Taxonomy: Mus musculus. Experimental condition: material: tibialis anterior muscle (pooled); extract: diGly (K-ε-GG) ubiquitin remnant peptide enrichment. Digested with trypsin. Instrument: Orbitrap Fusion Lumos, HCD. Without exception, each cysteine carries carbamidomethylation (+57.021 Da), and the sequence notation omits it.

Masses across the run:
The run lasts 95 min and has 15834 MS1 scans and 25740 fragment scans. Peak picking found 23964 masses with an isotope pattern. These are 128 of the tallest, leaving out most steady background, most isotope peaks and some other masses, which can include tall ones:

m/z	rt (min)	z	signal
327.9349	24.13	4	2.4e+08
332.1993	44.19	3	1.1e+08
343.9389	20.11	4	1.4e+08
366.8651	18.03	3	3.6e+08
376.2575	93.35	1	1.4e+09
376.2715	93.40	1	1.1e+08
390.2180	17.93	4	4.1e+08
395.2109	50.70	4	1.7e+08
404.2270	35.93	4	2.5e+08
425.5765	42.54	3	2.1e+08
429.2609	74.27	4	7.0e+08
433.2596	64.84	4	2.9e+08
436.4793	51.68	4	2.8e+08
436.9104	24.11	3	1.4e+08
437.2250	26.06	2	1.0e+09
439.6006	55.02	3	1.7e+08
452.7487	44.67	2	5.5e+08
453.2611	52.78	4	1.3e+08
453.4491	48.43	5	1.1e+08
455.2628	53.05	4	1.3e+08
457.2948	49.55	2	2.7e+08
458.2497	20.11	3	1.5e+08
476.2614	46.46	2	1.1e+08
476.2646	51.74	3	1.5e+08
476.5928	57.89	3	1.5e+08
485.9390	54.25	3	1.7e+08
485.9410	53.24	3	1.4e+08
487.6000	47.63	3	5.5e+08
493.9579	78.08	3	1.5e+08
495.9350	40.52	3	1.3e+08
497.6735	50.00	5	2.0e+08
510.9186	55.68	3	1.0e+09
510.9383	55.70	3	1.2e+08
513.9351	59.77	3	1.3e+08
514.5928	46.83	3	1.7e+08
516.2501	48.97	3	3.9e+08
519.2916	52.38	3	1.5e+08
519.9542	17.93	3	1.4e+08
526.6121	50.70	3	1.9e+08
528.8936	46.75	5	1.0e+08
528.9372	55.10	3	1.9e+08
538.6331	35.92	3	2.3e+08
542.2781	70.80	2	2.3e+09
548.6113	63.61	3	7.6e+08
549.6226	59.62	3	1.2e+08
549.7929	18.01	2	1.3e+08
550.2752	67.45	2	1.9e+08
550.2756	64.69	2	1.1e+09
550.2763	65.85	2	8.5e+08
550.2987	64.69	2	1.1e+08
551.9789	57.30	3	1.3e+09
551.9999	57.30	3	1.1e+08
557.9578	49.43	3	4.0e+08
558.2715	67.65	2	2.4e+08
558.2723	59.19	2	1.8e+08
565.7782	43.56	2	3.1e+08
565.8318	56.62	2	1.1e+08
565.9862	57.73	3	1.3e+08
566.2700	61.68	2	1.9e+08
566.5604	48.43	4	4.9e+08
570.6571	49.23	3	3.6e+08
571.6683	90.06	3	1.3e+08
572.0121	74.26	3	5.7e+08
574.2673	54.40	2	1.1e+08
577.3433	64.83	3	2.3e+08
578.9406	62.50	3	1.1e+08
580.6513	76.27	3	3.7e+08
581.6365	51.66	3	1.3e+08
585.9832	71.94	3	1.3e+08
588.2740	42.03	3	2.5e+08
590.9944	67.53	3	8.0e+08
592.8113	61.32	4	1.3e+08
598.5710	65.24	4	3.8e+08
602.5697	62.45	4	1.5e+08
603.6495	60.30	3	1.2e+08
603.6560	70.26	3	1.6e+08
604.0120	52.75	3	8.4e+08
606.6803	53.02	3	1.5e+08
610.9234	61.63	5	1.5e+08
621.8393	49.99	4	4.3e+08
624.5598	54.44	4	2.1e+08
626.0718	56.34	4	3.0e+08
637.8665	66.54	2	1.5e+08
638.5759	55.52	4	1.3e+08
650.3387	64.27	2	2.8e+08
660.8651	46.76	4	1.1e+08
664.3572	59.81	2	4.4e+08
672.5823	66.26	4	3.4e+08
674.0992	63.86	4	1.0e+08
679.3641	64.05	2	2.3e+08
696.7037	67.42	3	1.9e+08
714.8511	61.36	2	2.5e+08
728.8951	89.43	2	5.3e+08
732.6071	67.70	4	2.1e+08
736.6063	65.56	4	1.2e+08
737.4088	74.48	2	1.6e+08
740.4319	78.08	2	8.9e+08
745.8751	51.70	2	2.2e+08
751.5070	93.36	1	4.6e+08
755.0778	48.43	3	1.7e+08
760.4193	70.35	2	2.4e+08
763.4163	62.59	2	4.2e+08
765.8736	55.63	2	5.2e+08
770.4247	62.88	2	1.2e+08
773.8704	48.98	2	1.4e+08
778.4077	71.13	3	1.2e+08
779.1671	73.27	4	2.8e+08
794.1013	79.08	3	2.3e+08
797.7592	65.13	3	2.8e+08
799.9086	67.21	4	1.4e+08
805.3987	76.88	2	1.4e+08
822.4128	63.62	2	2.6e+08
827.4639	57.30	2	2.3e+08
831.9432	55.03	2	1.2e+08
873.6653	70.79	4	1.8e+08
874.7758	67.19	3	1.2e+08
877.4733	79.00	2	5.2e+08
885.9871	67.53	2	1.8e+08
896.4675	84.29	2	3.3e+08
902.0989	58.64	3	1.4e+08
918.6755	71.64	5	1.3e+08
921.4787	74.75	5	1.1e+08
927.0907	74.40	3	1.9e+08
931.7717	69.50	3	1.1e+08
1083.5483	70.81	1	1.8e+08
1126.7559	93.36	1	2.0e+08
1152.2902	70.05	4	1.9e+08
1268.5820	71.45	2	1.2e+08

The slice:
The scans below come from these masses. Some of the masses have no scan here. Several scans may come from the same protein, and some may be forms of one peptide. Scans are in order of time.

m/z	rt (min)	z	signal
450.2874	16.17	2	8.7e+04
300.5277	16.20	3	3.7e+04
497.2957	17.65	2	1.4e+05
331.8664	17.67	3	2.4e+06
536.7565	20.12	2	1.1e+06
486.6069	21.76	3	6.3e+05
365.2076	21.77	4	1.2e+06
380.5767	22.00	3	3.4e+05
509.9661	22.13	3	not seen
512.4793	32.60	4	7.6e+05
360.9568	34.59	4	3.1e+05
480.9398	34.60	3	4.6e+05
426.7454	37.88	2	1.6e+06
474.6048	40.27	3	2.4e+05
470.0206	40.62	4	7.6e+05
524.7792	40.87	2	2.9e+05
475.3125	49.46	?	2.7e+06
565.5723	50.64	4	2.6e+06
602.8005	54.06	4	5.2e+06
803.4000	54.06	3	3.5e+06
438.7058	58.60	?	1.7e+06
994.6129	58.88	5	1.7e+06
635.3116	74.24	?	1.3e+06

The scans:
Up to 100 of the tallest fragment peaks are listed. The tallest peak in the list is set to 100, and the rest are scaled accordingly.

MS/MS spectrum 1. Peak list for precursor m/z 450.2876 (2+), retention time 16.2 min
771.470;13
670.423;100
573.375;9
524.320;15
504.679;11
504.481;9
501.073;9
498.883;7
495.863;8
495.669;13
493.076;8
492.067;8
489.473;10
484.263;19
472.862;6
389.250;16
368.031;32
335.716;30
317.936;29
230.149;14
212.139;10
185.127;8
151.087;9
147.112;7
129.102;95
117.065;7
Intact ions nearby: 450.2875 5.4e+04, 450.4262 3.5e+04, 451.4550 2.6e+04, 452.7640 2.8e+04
Peak annotations:
670.423 y5
129.102 y1-H2O
335.716 y5++
389.250 y2
524.320 int(PALK[+114.0429])
230.149 b2
771.470 y6
212.139 b2-H2O
573.375 y4
147.112 y1
Proposed peptides:
- KTPALK[+114.0429]K - 0.98

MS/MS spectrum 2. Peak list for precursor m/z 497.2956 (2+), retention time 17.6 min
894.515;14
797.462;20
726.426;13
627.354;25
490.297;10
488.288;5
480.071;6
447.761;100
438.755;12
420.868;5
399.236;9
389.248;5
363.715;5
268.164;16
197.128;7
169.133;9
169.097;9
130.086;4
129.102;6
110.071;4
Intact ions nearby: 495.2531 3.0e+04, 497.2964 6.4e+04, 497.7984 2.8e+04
Peak annotations:
447.761 y7++
627.354 y4
797.462 y6
268.164 b3
894.515 y7
726.426 y5
438.755 y7-H2O++
490.297 y3
169.133 a2
399.236 y6++
169.097 int(PA)
197.128 b2
129.102 y1-H2O
389.248 y2
488.288 p-H2O++
363.715 y5++
110.071 immonium H
130.086 y1-NH3
Proposed peptides:
- VPAVHTK[+114.0429]K - 0.95

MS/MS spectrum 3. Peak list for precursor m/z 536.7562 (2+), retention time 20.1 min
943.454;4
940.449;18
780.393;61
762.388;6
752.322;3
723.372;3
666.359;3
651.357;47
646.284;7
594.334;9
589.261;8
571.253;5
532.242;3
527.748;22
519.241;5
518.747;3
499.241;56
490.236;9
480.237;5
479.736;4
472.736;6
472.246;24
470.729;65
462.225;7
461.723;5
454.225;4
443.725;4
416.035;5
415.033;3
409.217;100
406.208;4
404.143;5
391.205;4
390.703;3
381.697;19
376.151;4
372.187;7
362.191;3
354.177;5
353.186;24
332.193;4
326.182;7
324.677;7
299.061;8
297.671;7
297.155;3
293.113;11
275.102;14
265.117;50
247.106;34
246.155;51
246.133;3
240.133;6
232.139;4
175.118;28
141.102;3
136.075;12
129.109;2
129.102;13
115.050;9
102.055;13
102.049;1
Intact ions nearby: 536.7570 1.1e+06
Peak annotations:
409.217 y3
780.393 y5
246.155 y2
265.117 a2
651.357 y4
175.118 y1
527.748 p-H2O++
381.697 y5-H2O++
275.102 b2-H2O
102.055 a1
136.075 immonium Y
293.113 b2
646.284 b4-H2O
326.182 y4++
372.187 int(EK[+114.0429])
762.388 y5-H2O
404.143 b3-H2O
354.177 int(EK[+114.0429]-H2O)
943.454 y6
391.205 y3-H2O
406.208 int(K[+114.0429]Y)
390.703 y5++
Proposed peptides:
- EYEK[+114.0429]YAR - 0.99

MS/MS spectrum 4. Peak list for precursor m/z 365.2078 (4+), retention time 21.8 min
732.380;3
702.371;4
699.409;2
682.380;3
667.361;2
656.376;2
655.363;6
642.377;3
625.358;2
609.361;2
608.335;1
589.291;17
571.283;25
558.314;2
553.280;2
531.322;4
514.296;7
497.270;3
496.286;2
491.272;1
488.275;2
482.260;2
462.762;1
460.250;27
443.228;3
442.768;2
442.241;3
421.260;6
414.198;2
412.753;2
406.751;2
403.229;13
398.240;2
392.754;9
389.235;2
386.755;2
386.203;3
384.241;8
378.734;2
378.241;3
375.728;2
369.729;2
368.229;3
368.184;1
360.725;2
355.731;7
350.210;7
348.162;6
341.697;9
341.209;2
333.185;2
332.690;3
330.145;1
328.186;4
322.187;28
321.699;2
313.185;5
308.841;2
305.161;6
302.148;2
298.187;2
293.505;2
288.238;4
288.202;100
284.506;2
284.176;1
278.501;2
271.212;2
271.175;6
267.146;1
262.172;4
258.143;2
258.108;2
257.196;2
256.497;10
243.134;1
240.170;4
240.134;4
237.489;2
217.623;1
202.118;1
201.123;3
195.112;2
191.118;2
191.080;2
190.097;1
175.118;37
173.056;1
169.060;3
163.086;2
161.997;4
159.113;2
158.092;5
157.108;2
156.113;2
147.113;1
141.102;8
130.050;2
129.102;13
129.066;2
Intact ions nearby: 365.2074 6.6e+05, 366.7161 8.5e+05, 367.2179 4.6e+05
Peak annotations:
288.202 y2
175.118 y1
460.250 y4
571.283 y5-H2O
589.291 y5
129.102 b2++
403.229 y3
514.296 b4
271.175 y2-NH3
158.092 y1-NH3
702.371 y6
240.170 b2-NH3
442.241 y4-H2O
368.229 b3-NH3
443.228 y4-NH3
386.203 y3-NH3
497.270 b4-NH3
257.196 b2
258.108 int(QE)
157.108 y1-H2O
496.286 b4-H2O
243.134 int(IE)
202.118 y3++
491.272 b7-NH3++
173.056 int(GD)
Proposed peptides:
- KKQEK[+114.0429]IEGDLR - 0.99

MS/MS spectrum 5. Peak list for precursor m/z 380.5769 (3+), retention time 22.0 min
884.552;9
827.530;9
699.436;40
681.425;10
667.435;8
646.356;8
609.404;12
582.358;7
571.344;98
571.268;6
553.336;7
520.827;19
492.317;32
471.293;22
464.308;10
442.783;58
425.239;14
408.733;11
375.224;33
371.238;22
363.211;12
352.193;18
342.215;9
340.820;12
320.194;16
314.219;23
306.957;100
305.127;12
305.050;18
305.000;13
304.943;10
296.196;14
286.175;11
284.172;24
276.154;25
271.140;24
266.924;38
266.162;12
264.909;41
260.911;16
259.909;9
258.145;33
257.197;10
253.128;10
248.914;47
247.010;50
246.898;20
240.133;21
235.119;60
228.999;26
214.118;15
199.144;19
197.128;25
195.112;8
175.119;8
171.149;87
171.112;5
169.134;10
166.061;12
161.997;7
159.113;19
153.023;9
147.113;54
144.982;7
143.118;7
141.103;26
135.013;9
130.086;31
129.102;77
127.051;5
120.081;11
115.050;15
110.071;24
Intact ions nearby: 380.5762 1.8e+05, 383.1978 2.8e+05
Peak annotations:
571.344 y5
171.149 a2
129.102 y1-H2O
147.113 y1
699.436 y6
258.145 y2-H2O
375.224 y3
130.086 y1-NH3
276.154 y2
471.293 y7++
199.144 b2
520.827 y8++
425.239 int(PVVE)
296.196 int(PVV)
286.175 y5++
681.425 y6-H2O
553.336 y5-H2O
Proposed peptides:
- VVK[+114.0429]KPVVEK - 0.98

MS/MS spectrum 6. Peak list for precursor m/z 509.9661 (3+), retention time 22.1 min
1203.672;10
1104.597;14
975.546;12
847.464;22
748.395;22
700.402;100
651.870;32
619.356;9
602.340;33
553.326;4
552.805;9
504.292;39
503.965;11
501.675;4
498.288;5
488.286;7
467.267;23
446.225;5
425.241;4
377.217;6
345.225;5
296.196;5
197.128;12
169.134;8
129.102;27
Peak annotations:
700.402 y11++
504.292 p-NH3+++
602.340 y9++
651.870 y10++
467.267 y11+++
748.395 y5
847.464 y6
1104.597 y8
975.546 y7
197.128 int(PV)
503.965 p-H2O+++
1203.672 y9
619.356 y4
552.805 y8++
169.134 int(PV-CO)
488.286 y7++
377.217 y3
296.196 int(PVV)
553.326 b5
425.241 int(PVVE)
Proposed peptides:
- KPVVEKVEK[+114.0429]TTR - 0.99

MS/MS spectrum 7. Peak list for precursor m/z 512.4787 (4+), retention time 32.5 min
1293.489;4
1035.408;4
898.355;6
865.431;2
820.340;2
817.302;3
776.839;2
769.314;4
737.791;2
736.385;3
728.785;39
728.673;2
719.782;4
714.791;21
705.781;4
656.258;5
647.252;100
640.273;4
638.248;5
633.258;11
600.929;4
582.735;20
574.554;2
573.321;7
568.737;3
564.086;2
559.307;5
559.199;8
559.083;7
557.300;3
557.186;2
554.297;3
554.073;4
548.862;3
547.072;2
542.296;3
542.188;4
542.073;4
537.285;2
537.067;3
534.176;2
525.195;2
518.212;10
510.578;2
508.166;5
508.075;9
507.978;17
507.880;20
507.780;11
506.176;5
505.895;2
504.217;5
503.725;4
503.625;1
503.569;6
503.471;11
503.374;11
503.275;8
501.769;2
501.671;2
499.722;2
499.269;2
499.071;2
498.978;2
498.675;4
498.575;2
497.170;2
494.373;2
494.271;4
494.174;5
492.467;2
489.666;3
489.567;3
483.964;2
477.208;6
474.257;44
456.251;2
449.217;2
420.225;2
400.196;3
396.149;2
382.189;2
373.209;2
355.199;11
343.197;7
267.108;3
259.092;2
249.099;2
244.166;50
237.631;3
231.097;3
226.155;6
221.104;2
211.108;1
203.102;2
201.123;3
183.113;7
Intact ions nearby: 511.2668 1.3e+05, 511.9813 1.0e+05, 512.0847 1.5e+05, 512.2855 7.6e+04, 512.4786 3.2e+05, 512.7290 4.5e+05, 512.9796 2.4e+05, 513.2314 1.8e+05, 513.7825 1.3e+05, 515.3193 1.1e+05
Peak annotations:
647.252 b10-H2O++
244.166 y2
474.257 y4
728.785 b11-H2O++
582.735 b9-H2O++
507.978 p-H2O++++
355.199 y3-H2O
518.212 b8-H2O++
573.321 y5
898.355 b7-H2O
226.155 y2-H2O
477.208 b4-H2O
656.258 b10++
769.314 b6-H2O
1035.408 b8-H2O
1293.489 b10-H2O
640.273 b5-H2O
201.123 a2
267.108 int(EH)
231.097 int(TE)
736.385 y6
237.631 y4++
737.791 b11++
776.839 y12++
249.099 int(EH-H2O)
203.102 int(TE-CO)
396.149 int(EEH)
525.195 int(EEHE)
259.092 int(EE)
373.209 y3
865.431 y7
456.251 y4-H2O
211.108 b2-H2O
Proposed peptides:
- EVEHYEEHEEYVTEPK - 0.90

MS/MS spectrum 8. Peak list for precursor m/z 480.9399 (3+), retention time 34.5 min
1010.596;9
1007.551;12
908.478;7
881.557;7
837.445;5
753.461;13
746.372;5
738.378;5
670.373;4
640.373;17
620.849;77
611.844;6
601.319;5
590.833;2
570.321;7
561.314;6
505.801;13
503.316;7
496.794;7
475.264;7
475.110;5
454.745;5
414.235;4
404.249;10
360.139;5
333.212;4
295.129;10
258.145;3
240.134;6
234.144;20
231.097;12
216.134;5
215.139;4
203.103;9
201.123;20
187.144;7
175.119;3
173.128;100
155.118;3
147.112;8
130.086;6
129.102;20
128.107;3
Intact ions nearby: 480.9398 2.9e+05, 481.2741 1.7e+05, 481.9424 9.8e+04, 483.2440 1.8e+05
Peak annotations:
173.128 a2
620.849 y11++
201.123 b2
129.102 y1-H2O
234.144 y2
640.373 y6
753.461 y7
505.801 y9++
231.097 int(TE)
404.249 y4
1010.596 y9
203.103 int(TE-CO)
147.112 y1
475.264 p-NH3+++
503.316 y5
570.321 y10++
496.794 y9-H2O++
881.557 y8
561.314 y10-H2O++
130.086 y1-NH3
611.844 y11-H2O++
240.134 int(EK-H2O)
216.134 y2-H2O
360.139 int(TEE)
333.212 y3
414.235 y11+++
670.373 y12++
258.145 int(EK)
Proposed peptides:
- TVTEEKIHVAVSK - 0.99

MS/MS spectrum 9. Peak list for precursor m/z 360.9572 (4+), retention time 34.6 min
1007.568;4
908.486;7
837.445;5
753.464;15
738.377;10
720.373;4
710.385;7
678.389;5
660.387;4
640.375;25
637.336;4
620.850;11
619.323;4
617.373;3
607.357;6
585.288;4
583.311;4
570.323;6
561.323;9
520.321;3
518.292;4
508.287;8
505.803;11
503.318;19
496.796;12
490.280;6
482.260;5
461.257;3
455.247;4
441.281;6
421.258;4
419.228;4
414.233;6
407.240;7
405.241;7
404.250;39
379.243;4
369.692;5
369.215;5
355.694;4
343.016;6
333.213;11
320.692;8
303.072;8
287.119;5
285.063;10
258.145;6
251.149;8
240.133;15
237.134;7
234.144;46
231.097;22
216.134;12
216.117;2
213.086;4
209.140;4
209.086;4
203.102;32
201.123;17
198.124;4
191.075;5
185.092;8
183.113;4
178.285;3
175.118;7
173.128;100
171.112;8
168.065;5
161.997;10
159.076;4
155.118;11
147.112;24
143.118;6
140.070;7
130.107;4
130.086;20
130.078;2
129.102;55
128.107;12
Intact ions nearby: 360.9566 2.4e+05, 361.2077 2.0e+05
Same neutral mass as scan 8, in a different charge state and at about the same time. The peaks in common include that scan's y4, y5, y6, y7, y9++, y10++, y11++ and y11+++.
Peak annotations:
173.128 a2
129.102 y1-H2O
234.144 y2
404.250 y4
203.102 int(TE-CO)
640.375 y6
147.112 y1
231.097 int(TE)
130.086 y1-NH3
503.318 y5
201.123 b2
753.464 y7
240.133 int(EK-H2O)
216.134 y2-H2O
496.796 y9-H2O++
333.213 y3
620.850 y11++
505.803 y9++
561.323 y10-H2O++
508.287 int(EKIH)
251.149 int(IH)
171.112 int(VA)
320.692 y6++
407.240 int(HVAV)
237.134 int(HV)
258.145 int(EK)
570.323 y10++
414.233 y11+++
441.281 y8++
143.118 int(VA-CO)
379.243 int(KIH)
213.086 int(TE-H2O)
183.113 b2-H2O
209.140 int(HV-CO)
421.258 int(IHVA)
Proposed peptides:
- TVTEEKIHVAVSK - 0.99

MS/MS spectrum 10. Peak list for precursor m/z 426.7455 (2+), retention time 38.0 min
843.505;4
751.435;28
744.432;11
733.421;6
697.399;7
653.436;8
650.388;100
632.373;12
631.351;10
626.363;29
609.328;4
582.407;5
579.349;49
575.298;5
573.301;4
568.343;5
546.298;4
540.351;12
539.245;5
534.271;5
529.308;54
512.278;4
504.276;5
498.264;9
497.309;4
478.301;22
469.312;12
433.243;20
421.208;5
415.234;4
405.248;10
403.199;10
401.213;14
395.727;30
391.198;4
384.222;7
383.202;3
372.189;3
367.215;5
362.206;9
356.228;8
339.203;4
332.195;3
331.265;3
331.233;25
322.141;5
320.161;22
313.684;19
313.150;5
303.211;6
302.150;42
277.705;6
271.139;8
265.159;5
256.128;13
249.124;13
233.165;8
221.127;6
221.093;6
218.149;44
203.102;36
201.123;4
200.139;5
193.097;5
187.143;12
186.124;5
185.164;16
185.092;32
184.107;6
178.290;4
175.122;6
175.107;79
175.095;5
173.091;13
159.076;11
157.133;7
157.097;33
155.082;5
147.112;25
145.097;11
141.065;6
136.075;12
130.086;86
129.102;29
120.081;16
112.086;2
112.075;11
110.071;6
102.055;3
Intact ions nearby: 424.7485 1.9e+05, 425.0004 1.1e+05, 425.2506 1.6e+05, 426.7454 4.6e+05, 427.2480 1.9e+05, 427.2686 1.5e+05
Peak annotations:
650.388 y6
130.086 y1-NH3
175.107 a2
579.349 y5
218.149 y2
302.150 int(ATF-H2O)
203.102 b2
185.092 b2-H2O
129.102 y1-H2O
751.435 y7
147.112 y1
331.233 y3
478.301 y4
320.161 int(ATF)
433.243 int(ATFI)
120.081 immonium F
256.128 b3-H2O
173.091 int(TA)
249.124 int(TF)
632.373 y6-H2O
145.097 int(TA-CO)
362.206 int(TFI)
221.127 int(TF-CO)
733.421 y7-H2O
200.139 y2-H2O
421.208 int(TATF)
155.082 int(TA-H2O)
367.215 y7-H2O++
201.123 y2-NH3
332.195 int(FIA)
Proposed peptides:
- TTATFIAK - 0.99

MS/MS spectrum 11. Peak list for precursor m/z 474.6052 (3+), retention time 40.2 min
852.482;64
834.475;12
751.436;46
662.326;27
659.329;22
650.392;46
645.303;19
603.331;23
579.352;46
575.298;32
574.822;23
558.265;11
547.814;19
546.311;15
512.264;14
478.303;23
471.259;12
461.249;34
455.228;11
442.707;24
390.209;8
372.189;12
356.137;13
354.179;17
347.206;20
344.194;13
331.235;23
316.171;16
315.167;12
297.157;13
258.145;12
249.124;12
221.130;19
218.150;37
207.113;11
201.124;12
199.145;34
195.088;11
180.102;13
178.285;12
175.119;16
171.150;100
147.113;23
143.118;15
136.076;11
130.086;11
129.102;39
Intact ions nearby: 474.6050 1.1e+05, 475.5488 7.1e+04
Against scan 10, the neutral mass is about 569.32 Da heavier. Recurring here: that scan's y1, y2, y3, y4, y5, y6 and y7.
Peak annotations:
171.150 a2
852.482 y8
751.436 y7
579.352 y5
650.392 y6
129.102 y1-H2O
218.150 y2
199.145 b2
147.113 y1
603.331 y10-H2O++
478.303 y4
331.235 y3
221.130 int(TF-CO)
547.814 y9++
354.179 int(EK[+114.0429]-H2O)
344.194 int(K[+114.0429]T)
372.189 int(EK[+114.0429])
471.259 int(VEK[+114.0429])
249.124 int(TF)
201.124 y2-NH3
834.475 y8-H2O
130.086 y1-NH3
Proposed peptides:
- VVEK[+114.0429]TTATFIAK - 0.99

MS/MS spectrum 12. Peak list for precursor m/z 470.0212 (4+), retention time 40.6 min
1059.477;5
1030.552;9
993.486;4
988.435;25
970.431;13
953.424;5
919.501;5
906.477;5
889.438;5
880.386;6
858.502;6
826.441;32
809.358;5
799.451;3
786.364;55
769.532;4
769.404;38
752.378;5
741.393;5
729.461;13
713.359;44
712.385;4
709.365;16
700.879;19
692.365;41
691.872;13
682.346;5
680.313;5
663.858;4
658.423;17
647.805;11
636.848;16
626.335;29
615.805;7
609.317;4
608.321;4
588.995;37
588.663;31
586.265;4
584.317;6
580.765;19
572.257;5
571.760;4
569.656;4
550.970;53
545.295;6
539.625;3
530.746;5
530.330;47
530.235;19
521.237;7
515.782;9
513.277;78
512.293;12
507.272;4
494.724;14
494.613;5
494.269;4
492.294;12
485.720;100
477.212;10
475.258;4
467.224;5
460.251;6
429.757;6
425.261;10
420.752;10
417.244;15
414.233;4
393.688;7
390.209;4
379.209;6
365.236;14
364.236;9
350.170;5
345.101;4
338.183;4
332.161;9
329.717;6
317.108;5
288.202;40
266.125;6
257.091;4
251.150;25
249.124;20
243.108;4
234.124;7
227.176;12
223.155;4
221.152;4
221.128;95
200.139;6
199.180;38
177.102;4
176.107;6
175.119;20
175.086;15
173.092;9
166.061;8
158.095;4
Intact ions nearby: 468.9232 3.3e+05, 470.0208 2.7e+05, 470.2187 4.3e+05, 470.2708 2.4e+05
Peak annotations:
513.277 y12+++
550.970 y13+++
530.330 y4
692.365 y11-NH3++
288.202 y2
769.404 y12++
199.180 a2
588.995 y14+++ isotope
588.663 y14+++
175.119 y1
700.879 y11++
658.423 y5
636.848 y10++
417.244 y3
365.236 y6++
691.872 y11-H2O++
729.461 y6
492.294 int(LIHQ)
227.176 b2
420.752 y7-H2O++
364.236 int(LIH)
1030.552 y9
515.782 y9++
379.209 int(IHQ)
429.757 y7++
329.717 y5++
858.502 y7
158.095 y1-NH3
507.272 y9-NH3++
Proposed peptides:
- ILIHQK[+114.0429]GDEAKLEIR - 0.99

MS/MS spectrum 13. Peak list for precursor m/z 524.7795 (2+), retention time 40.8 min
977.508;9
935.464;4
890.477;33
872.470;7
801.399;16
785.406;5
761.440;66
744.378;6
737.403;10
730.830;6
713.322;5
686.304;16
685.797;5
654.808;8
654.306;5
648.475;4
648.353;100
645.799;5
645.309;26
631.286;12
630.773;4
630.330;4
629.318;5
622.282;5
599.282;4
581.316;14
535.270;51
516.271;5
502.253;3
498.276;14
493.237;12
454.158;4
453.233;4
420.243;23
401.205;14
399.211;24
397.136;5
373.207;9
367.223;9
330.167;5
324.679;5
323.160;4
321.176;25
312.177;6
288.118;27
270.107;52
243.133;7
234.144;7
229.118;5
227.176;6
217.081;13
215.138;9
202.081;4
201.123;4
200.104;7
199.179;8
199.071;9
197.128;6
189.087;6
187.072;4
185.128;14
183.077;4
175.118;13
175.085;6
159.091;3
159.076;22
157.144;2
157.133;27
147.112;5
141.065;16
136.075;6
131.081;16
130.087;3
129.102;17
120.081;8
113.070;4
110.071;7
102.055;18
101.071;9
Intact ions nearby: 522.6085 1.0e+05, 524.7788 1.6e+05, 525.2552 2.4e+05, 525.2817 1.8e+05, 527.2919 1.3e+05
Peak annotations:
648.353 y6
761.440 y7
270.107 b3-H2O
535.270 y5
890.477 y8
288.118 b3
321.176 y3
420.243 y4
159.076 b2
102.055 immonium E
129.102 y1-H2O
141.065 b2-H2O
131.081 a2
401.205 b4
217.081 int(SE)
199.071 int(SE-H2O)
977.508 y9
215.138 int(EI-CO)
373.207 a4
199.179 int(II-CO)
243.133 int(EI)
234.144 y2
872.470 y8-H2O
189.087 int(SE-CO)
227.176 int(II)
147.112 y1
229.118 int(ID)
330.167 int(SEI)
629.318 b6
324.679 y6++
201.123 int(ID-CO)
130.087 y1-NH3
Proposed peptides:
- ASEIIDVSSK - 0.99

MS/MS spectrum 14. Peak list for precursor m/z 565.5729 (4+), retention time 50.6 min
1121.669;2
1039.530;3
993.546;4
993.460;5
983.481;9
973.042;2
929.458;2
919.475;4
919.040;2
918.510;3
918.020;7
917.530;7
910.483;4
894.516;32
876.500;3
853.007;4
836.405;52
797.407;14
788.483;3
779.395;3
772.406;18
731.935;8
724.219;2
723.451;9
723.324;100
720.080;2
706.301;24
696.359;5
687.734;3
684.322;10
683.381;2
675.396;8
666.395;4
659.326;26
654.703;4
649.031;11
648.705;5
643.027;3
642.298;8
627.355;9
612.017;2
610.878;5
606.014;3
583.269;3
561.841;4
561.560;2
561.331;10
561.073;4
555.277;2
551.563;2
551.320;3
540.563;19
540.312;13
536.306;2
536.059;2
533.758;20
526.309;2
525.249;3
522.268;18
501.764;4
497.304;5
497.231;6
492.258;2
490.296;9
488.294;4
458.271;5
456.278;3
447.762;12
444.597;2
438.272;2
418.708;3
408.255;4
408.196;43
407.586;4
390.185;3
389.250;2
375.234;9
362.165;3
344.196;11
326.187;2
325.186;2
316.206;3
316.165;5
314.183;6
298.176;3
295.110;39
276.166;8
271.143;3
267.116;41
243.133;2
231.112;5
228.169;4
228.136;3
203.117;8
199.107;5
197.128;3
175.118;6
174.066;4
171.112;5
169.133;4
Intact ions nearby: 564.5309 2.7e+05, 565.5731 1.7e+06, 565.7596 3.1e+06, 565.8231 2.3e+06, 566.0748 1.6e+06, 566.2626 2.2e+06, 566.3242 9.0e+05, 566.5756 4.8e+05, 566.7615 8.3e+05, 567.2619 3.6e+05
Against scan 2, the neutral mass is about 1265.69 Da heavier. Shared peaks include scan 2's y2, y3, y4, y7 and y7++.
Peak annotations:
894.516 y7
540.563 y18++++ isotope
797.407 b7
540.312 y18++++
447.762 y7++
684.322 b6
490.296 y3
627.355 y4
675.396 y11++
731.935 y12++
917.530 y15++
314.183 y4++
171.112 a2
610.878 y10++
497.304 y8++
199.107 b2
696.359 int(PVQEEI)
561.073 p-H2O++++
488.294 y12+++
910.483 b8
666.395 y11-H2O++
407.586 y10+++
654.703 y16+++
853.007 y14++
298.176 b3
687.734 y17+++
583.269 int(PVQEE)
456.278 int(EVKV)
788.483 y13++
779.395 b7-H2O
1039.530 b9
876.500 y7-H2O
612.017 y15+++
389.250 y2
1121.669 y9
325.186 int(PVQ)
555.277 b5
973.042 y16-NH3++
720.080 y18+++
683.381 b12++
Proposed peptides:
- TPVQEEIIEVKVPAVHTK[+114.0429]K - 0.95

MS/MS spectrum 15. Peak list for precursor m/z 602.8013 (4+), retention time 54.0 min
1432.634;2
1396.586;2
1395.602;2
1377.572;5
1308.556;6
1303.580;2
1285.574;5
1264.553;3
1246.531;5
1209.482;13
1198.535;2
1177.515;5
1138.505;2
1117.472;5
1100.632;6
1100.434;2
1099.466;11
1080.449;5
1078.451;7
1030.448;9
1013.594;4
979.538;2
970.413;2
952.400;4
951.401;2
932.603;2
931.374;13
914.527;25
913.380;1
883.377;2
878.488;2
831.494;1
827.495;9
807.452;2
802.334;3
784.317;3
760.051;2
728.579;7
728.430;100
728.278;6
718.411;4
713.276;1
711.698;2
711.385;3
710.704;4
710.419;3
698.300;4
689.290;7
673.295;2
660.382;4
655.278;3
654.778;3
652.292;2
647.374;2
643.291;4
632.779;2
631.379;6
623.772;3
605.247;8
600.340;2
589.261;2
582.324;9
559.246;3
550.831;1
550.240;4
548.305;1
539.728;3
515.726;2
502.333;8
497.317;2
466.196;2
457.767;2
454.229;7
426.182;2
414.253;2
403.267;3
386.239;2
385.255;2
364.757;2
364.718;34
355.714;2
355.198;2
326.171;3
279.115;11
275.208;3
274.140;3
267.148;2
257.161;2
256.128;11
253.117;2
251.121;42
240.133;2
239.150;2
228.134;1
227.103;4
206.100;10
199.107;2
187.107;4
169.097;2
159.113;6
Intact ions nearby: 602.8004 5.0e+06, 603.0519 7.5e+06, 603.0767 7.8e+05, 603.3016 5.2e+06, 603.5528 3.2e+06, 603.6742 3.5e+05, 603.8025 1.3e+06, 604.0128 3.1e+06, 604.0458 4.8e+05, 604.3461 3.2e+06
Peak annotations:
728.430 y6
251.121 a2
364.718 y6++
914.527 y8
1209.482 b10
279.115 b2
256.128 int(SVS-H2O)
827.495 y7
582.324 int(PEVQK)
502.333 y4
605.247 b10++
454.229 int(PEVQ)
689.290 b12-H2O++
159.113 int(VS-CO)
1100.632 y10
631.379 y5
1308.556 b11
1080.449 b9
1377.572 b12-H2O
698.300 b12++
1013.594 y9
227.103 int(PE)
187.107 int(VS)
710.704 y19+++
275.208 y2
403.267 y3
655.278 b11++ isotope
326.171 int(VPE)
710.419 y6-H2O
274.140 int(SVS)
654.778 b11++
414.253 y7++
169.097 int(VS-H2O)
385.255 y3-H2O
257.161 int(QK)
1395.602 b12
426.182 b3
199.107 int(PE-CO)
355.714 y6-H2O++
386.239 y3-NH3
457.767 y8++
951.401 b8
228.134 int(VQ)
Proposed peptides:
- MFFASHTEEEVSVSVPEVQKK - 0.99

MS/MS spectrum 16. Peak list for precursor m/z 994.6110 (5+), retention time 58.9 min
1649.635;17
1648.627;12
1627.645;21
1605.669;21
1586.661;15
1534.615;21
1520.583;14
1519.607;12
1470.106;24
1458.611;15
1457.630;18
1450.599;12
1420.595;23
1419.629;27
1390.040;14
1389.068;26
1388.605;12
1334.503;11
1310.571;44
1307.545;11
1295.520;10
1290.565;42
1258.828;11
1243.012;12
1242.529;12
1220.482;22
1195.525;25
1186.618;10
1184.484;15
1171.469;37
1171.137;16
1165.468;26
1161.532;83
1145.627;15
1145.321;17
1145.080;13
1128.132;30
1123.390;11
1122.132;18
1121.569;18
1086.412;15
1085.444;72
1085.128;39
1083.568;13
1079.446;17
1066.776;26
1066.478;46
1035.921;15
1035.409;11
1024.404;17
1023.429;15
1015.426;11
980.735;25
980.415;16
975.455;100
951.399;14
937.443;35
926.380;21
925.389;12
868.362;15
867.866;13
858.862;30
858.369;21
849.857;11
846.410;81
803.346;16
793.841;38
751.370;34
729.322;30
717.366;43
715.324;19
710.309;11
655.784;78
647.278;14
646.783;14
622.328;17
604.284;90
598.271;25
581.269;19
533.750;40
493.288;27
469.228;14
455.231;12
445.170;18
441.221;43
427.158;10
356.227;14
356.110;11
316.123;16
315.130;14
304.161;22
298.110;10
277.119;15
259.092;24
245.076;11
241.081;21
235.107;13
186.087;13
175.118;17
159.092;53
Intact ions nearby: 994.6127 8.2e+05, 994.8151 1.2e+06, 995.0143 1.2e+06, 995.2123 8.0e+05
Peak annotations:
975.455 y7
604.284 y4
1161.532 y8
846.410 y6
655.784 b10++
1085.444 y25+++
159.092 immonium W
1066.478 b8
1310.571 b10
717.366 y5
441.221 y3
1290.565 y9
533.750 b8++
793.841 b12++
1171.469 y27+++
937.443 b7
751.370 b6
729.322 b11++
858.862 y13-H2O++
493.288 b4
1419.629 y10
1389.068 y21++
598.271 b9++
1195.525 b9
980.735 y22+++
1470.106 b23-H2O++
259.092 int(EE)
304.161 y2
1220.482 y28+++
241.081 int(EE-H2O)
926.380 y21+++
1627.645 y25++
858.369 b13++
1605.669 y12
581.269 y8++
1122.132 b26+++
445.170 int(EEW)
1457.630 b11
622.328 b5
175.118 y1
803.346 y12++
868.362 y13++ isotope
1586.661 b12
277.119 int(FE)
356.227 b3
647.278 b10-NH3++
469.228 b7++
646.783 b10-H2O++
315.130 int(EGQ)
186.087 int(GQ)
867.866 y13++
1243.012 b19++
1450.599 b22++
925.389 y14++
710.309 y10++
1015.426 b16++
245.076 int(ED)
849.857 b13-NH3++
1258.828 y29+++
1035.409 y16++
1307.545 y20++
427.158 int(EEW-H2O)
Proposed peptides:
- KQVHEEWEEDFEEGQEYYER[+0.9840]EEGYDEGEEEWEEIYHER - 0.90

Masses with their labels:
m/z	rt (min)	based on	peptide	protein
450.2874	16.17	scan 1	KTPALK[+114.0429]K	Ttn
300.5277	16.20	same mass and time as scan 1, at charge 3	KTPALK[+114.0429]K	Ttn
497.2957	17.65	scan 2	VPAVHTK[+114.0429]K	Ttn
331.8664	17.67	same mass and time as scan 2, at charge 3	VPAVHTK[+114.0429]K	Ttn
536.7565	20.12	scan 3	EYEK[+114.0429]YAR	Ttn
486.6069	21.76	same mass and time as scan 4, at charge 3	KKQEK[+114.0429]IEGDLR	Ttn
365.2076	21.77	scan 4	KKQEK[+114.0429]IEGDLR	Ttn
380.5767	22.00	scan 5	VVK[+114.0429]KPVVEK	Ttn
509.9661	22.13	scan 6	KPVVEKVEK[+114.0429]TTR	Ttn
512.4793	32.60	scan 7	EVEHYEEHEEYVTEPK	Ttn
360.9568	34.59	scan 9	TVTEEKIHVAVSK	Ttn
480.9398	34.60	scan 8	TVTEEKIHVAVSK	Ttn
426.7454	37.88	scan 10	TTATFIAK	Ttn
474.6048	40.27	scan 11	VVEK[+114.0429]TTATFIAK	Ttn
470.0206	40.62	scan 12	ILIHQK[+114.0429]GDEAKLEIR	Ttn
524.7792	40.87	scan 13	ASEIIDVSSK	Ttn
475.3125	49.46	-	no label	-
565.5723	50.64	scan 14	TPVQEEIIEVKVPAVHTK[+114.0429]K	Ttn
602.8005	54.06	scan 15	MFFASHTEEEVSVSVPEVQKK	Ttn
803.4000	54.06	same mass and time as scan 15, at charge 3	MFFASHTEEEVSVSVPEVQKK	Ttn
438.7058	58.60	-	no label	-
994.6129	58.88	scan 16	KQVHEEWEEDFEEGQEYYER[+0.9840]EEGYDEGEEEWEEIYHER	Ttn
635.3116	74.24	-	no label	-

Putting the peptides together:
- Scans 1, 2, 3, 4, 5, 6, 7, 8, 9, 10, 11, 12, 13, 14, 15 and 16: 15 peptides of Titin (Ttn, A2ASS6). These scans cover residues 9353-9364, 9389-9403, 9436-9446, 9451-9457, 9478-9484, 9912-9921, 9997-10034, 10066-10080, 10107-10125, 10133-10166 and 10649-10664 of its 35213 residues.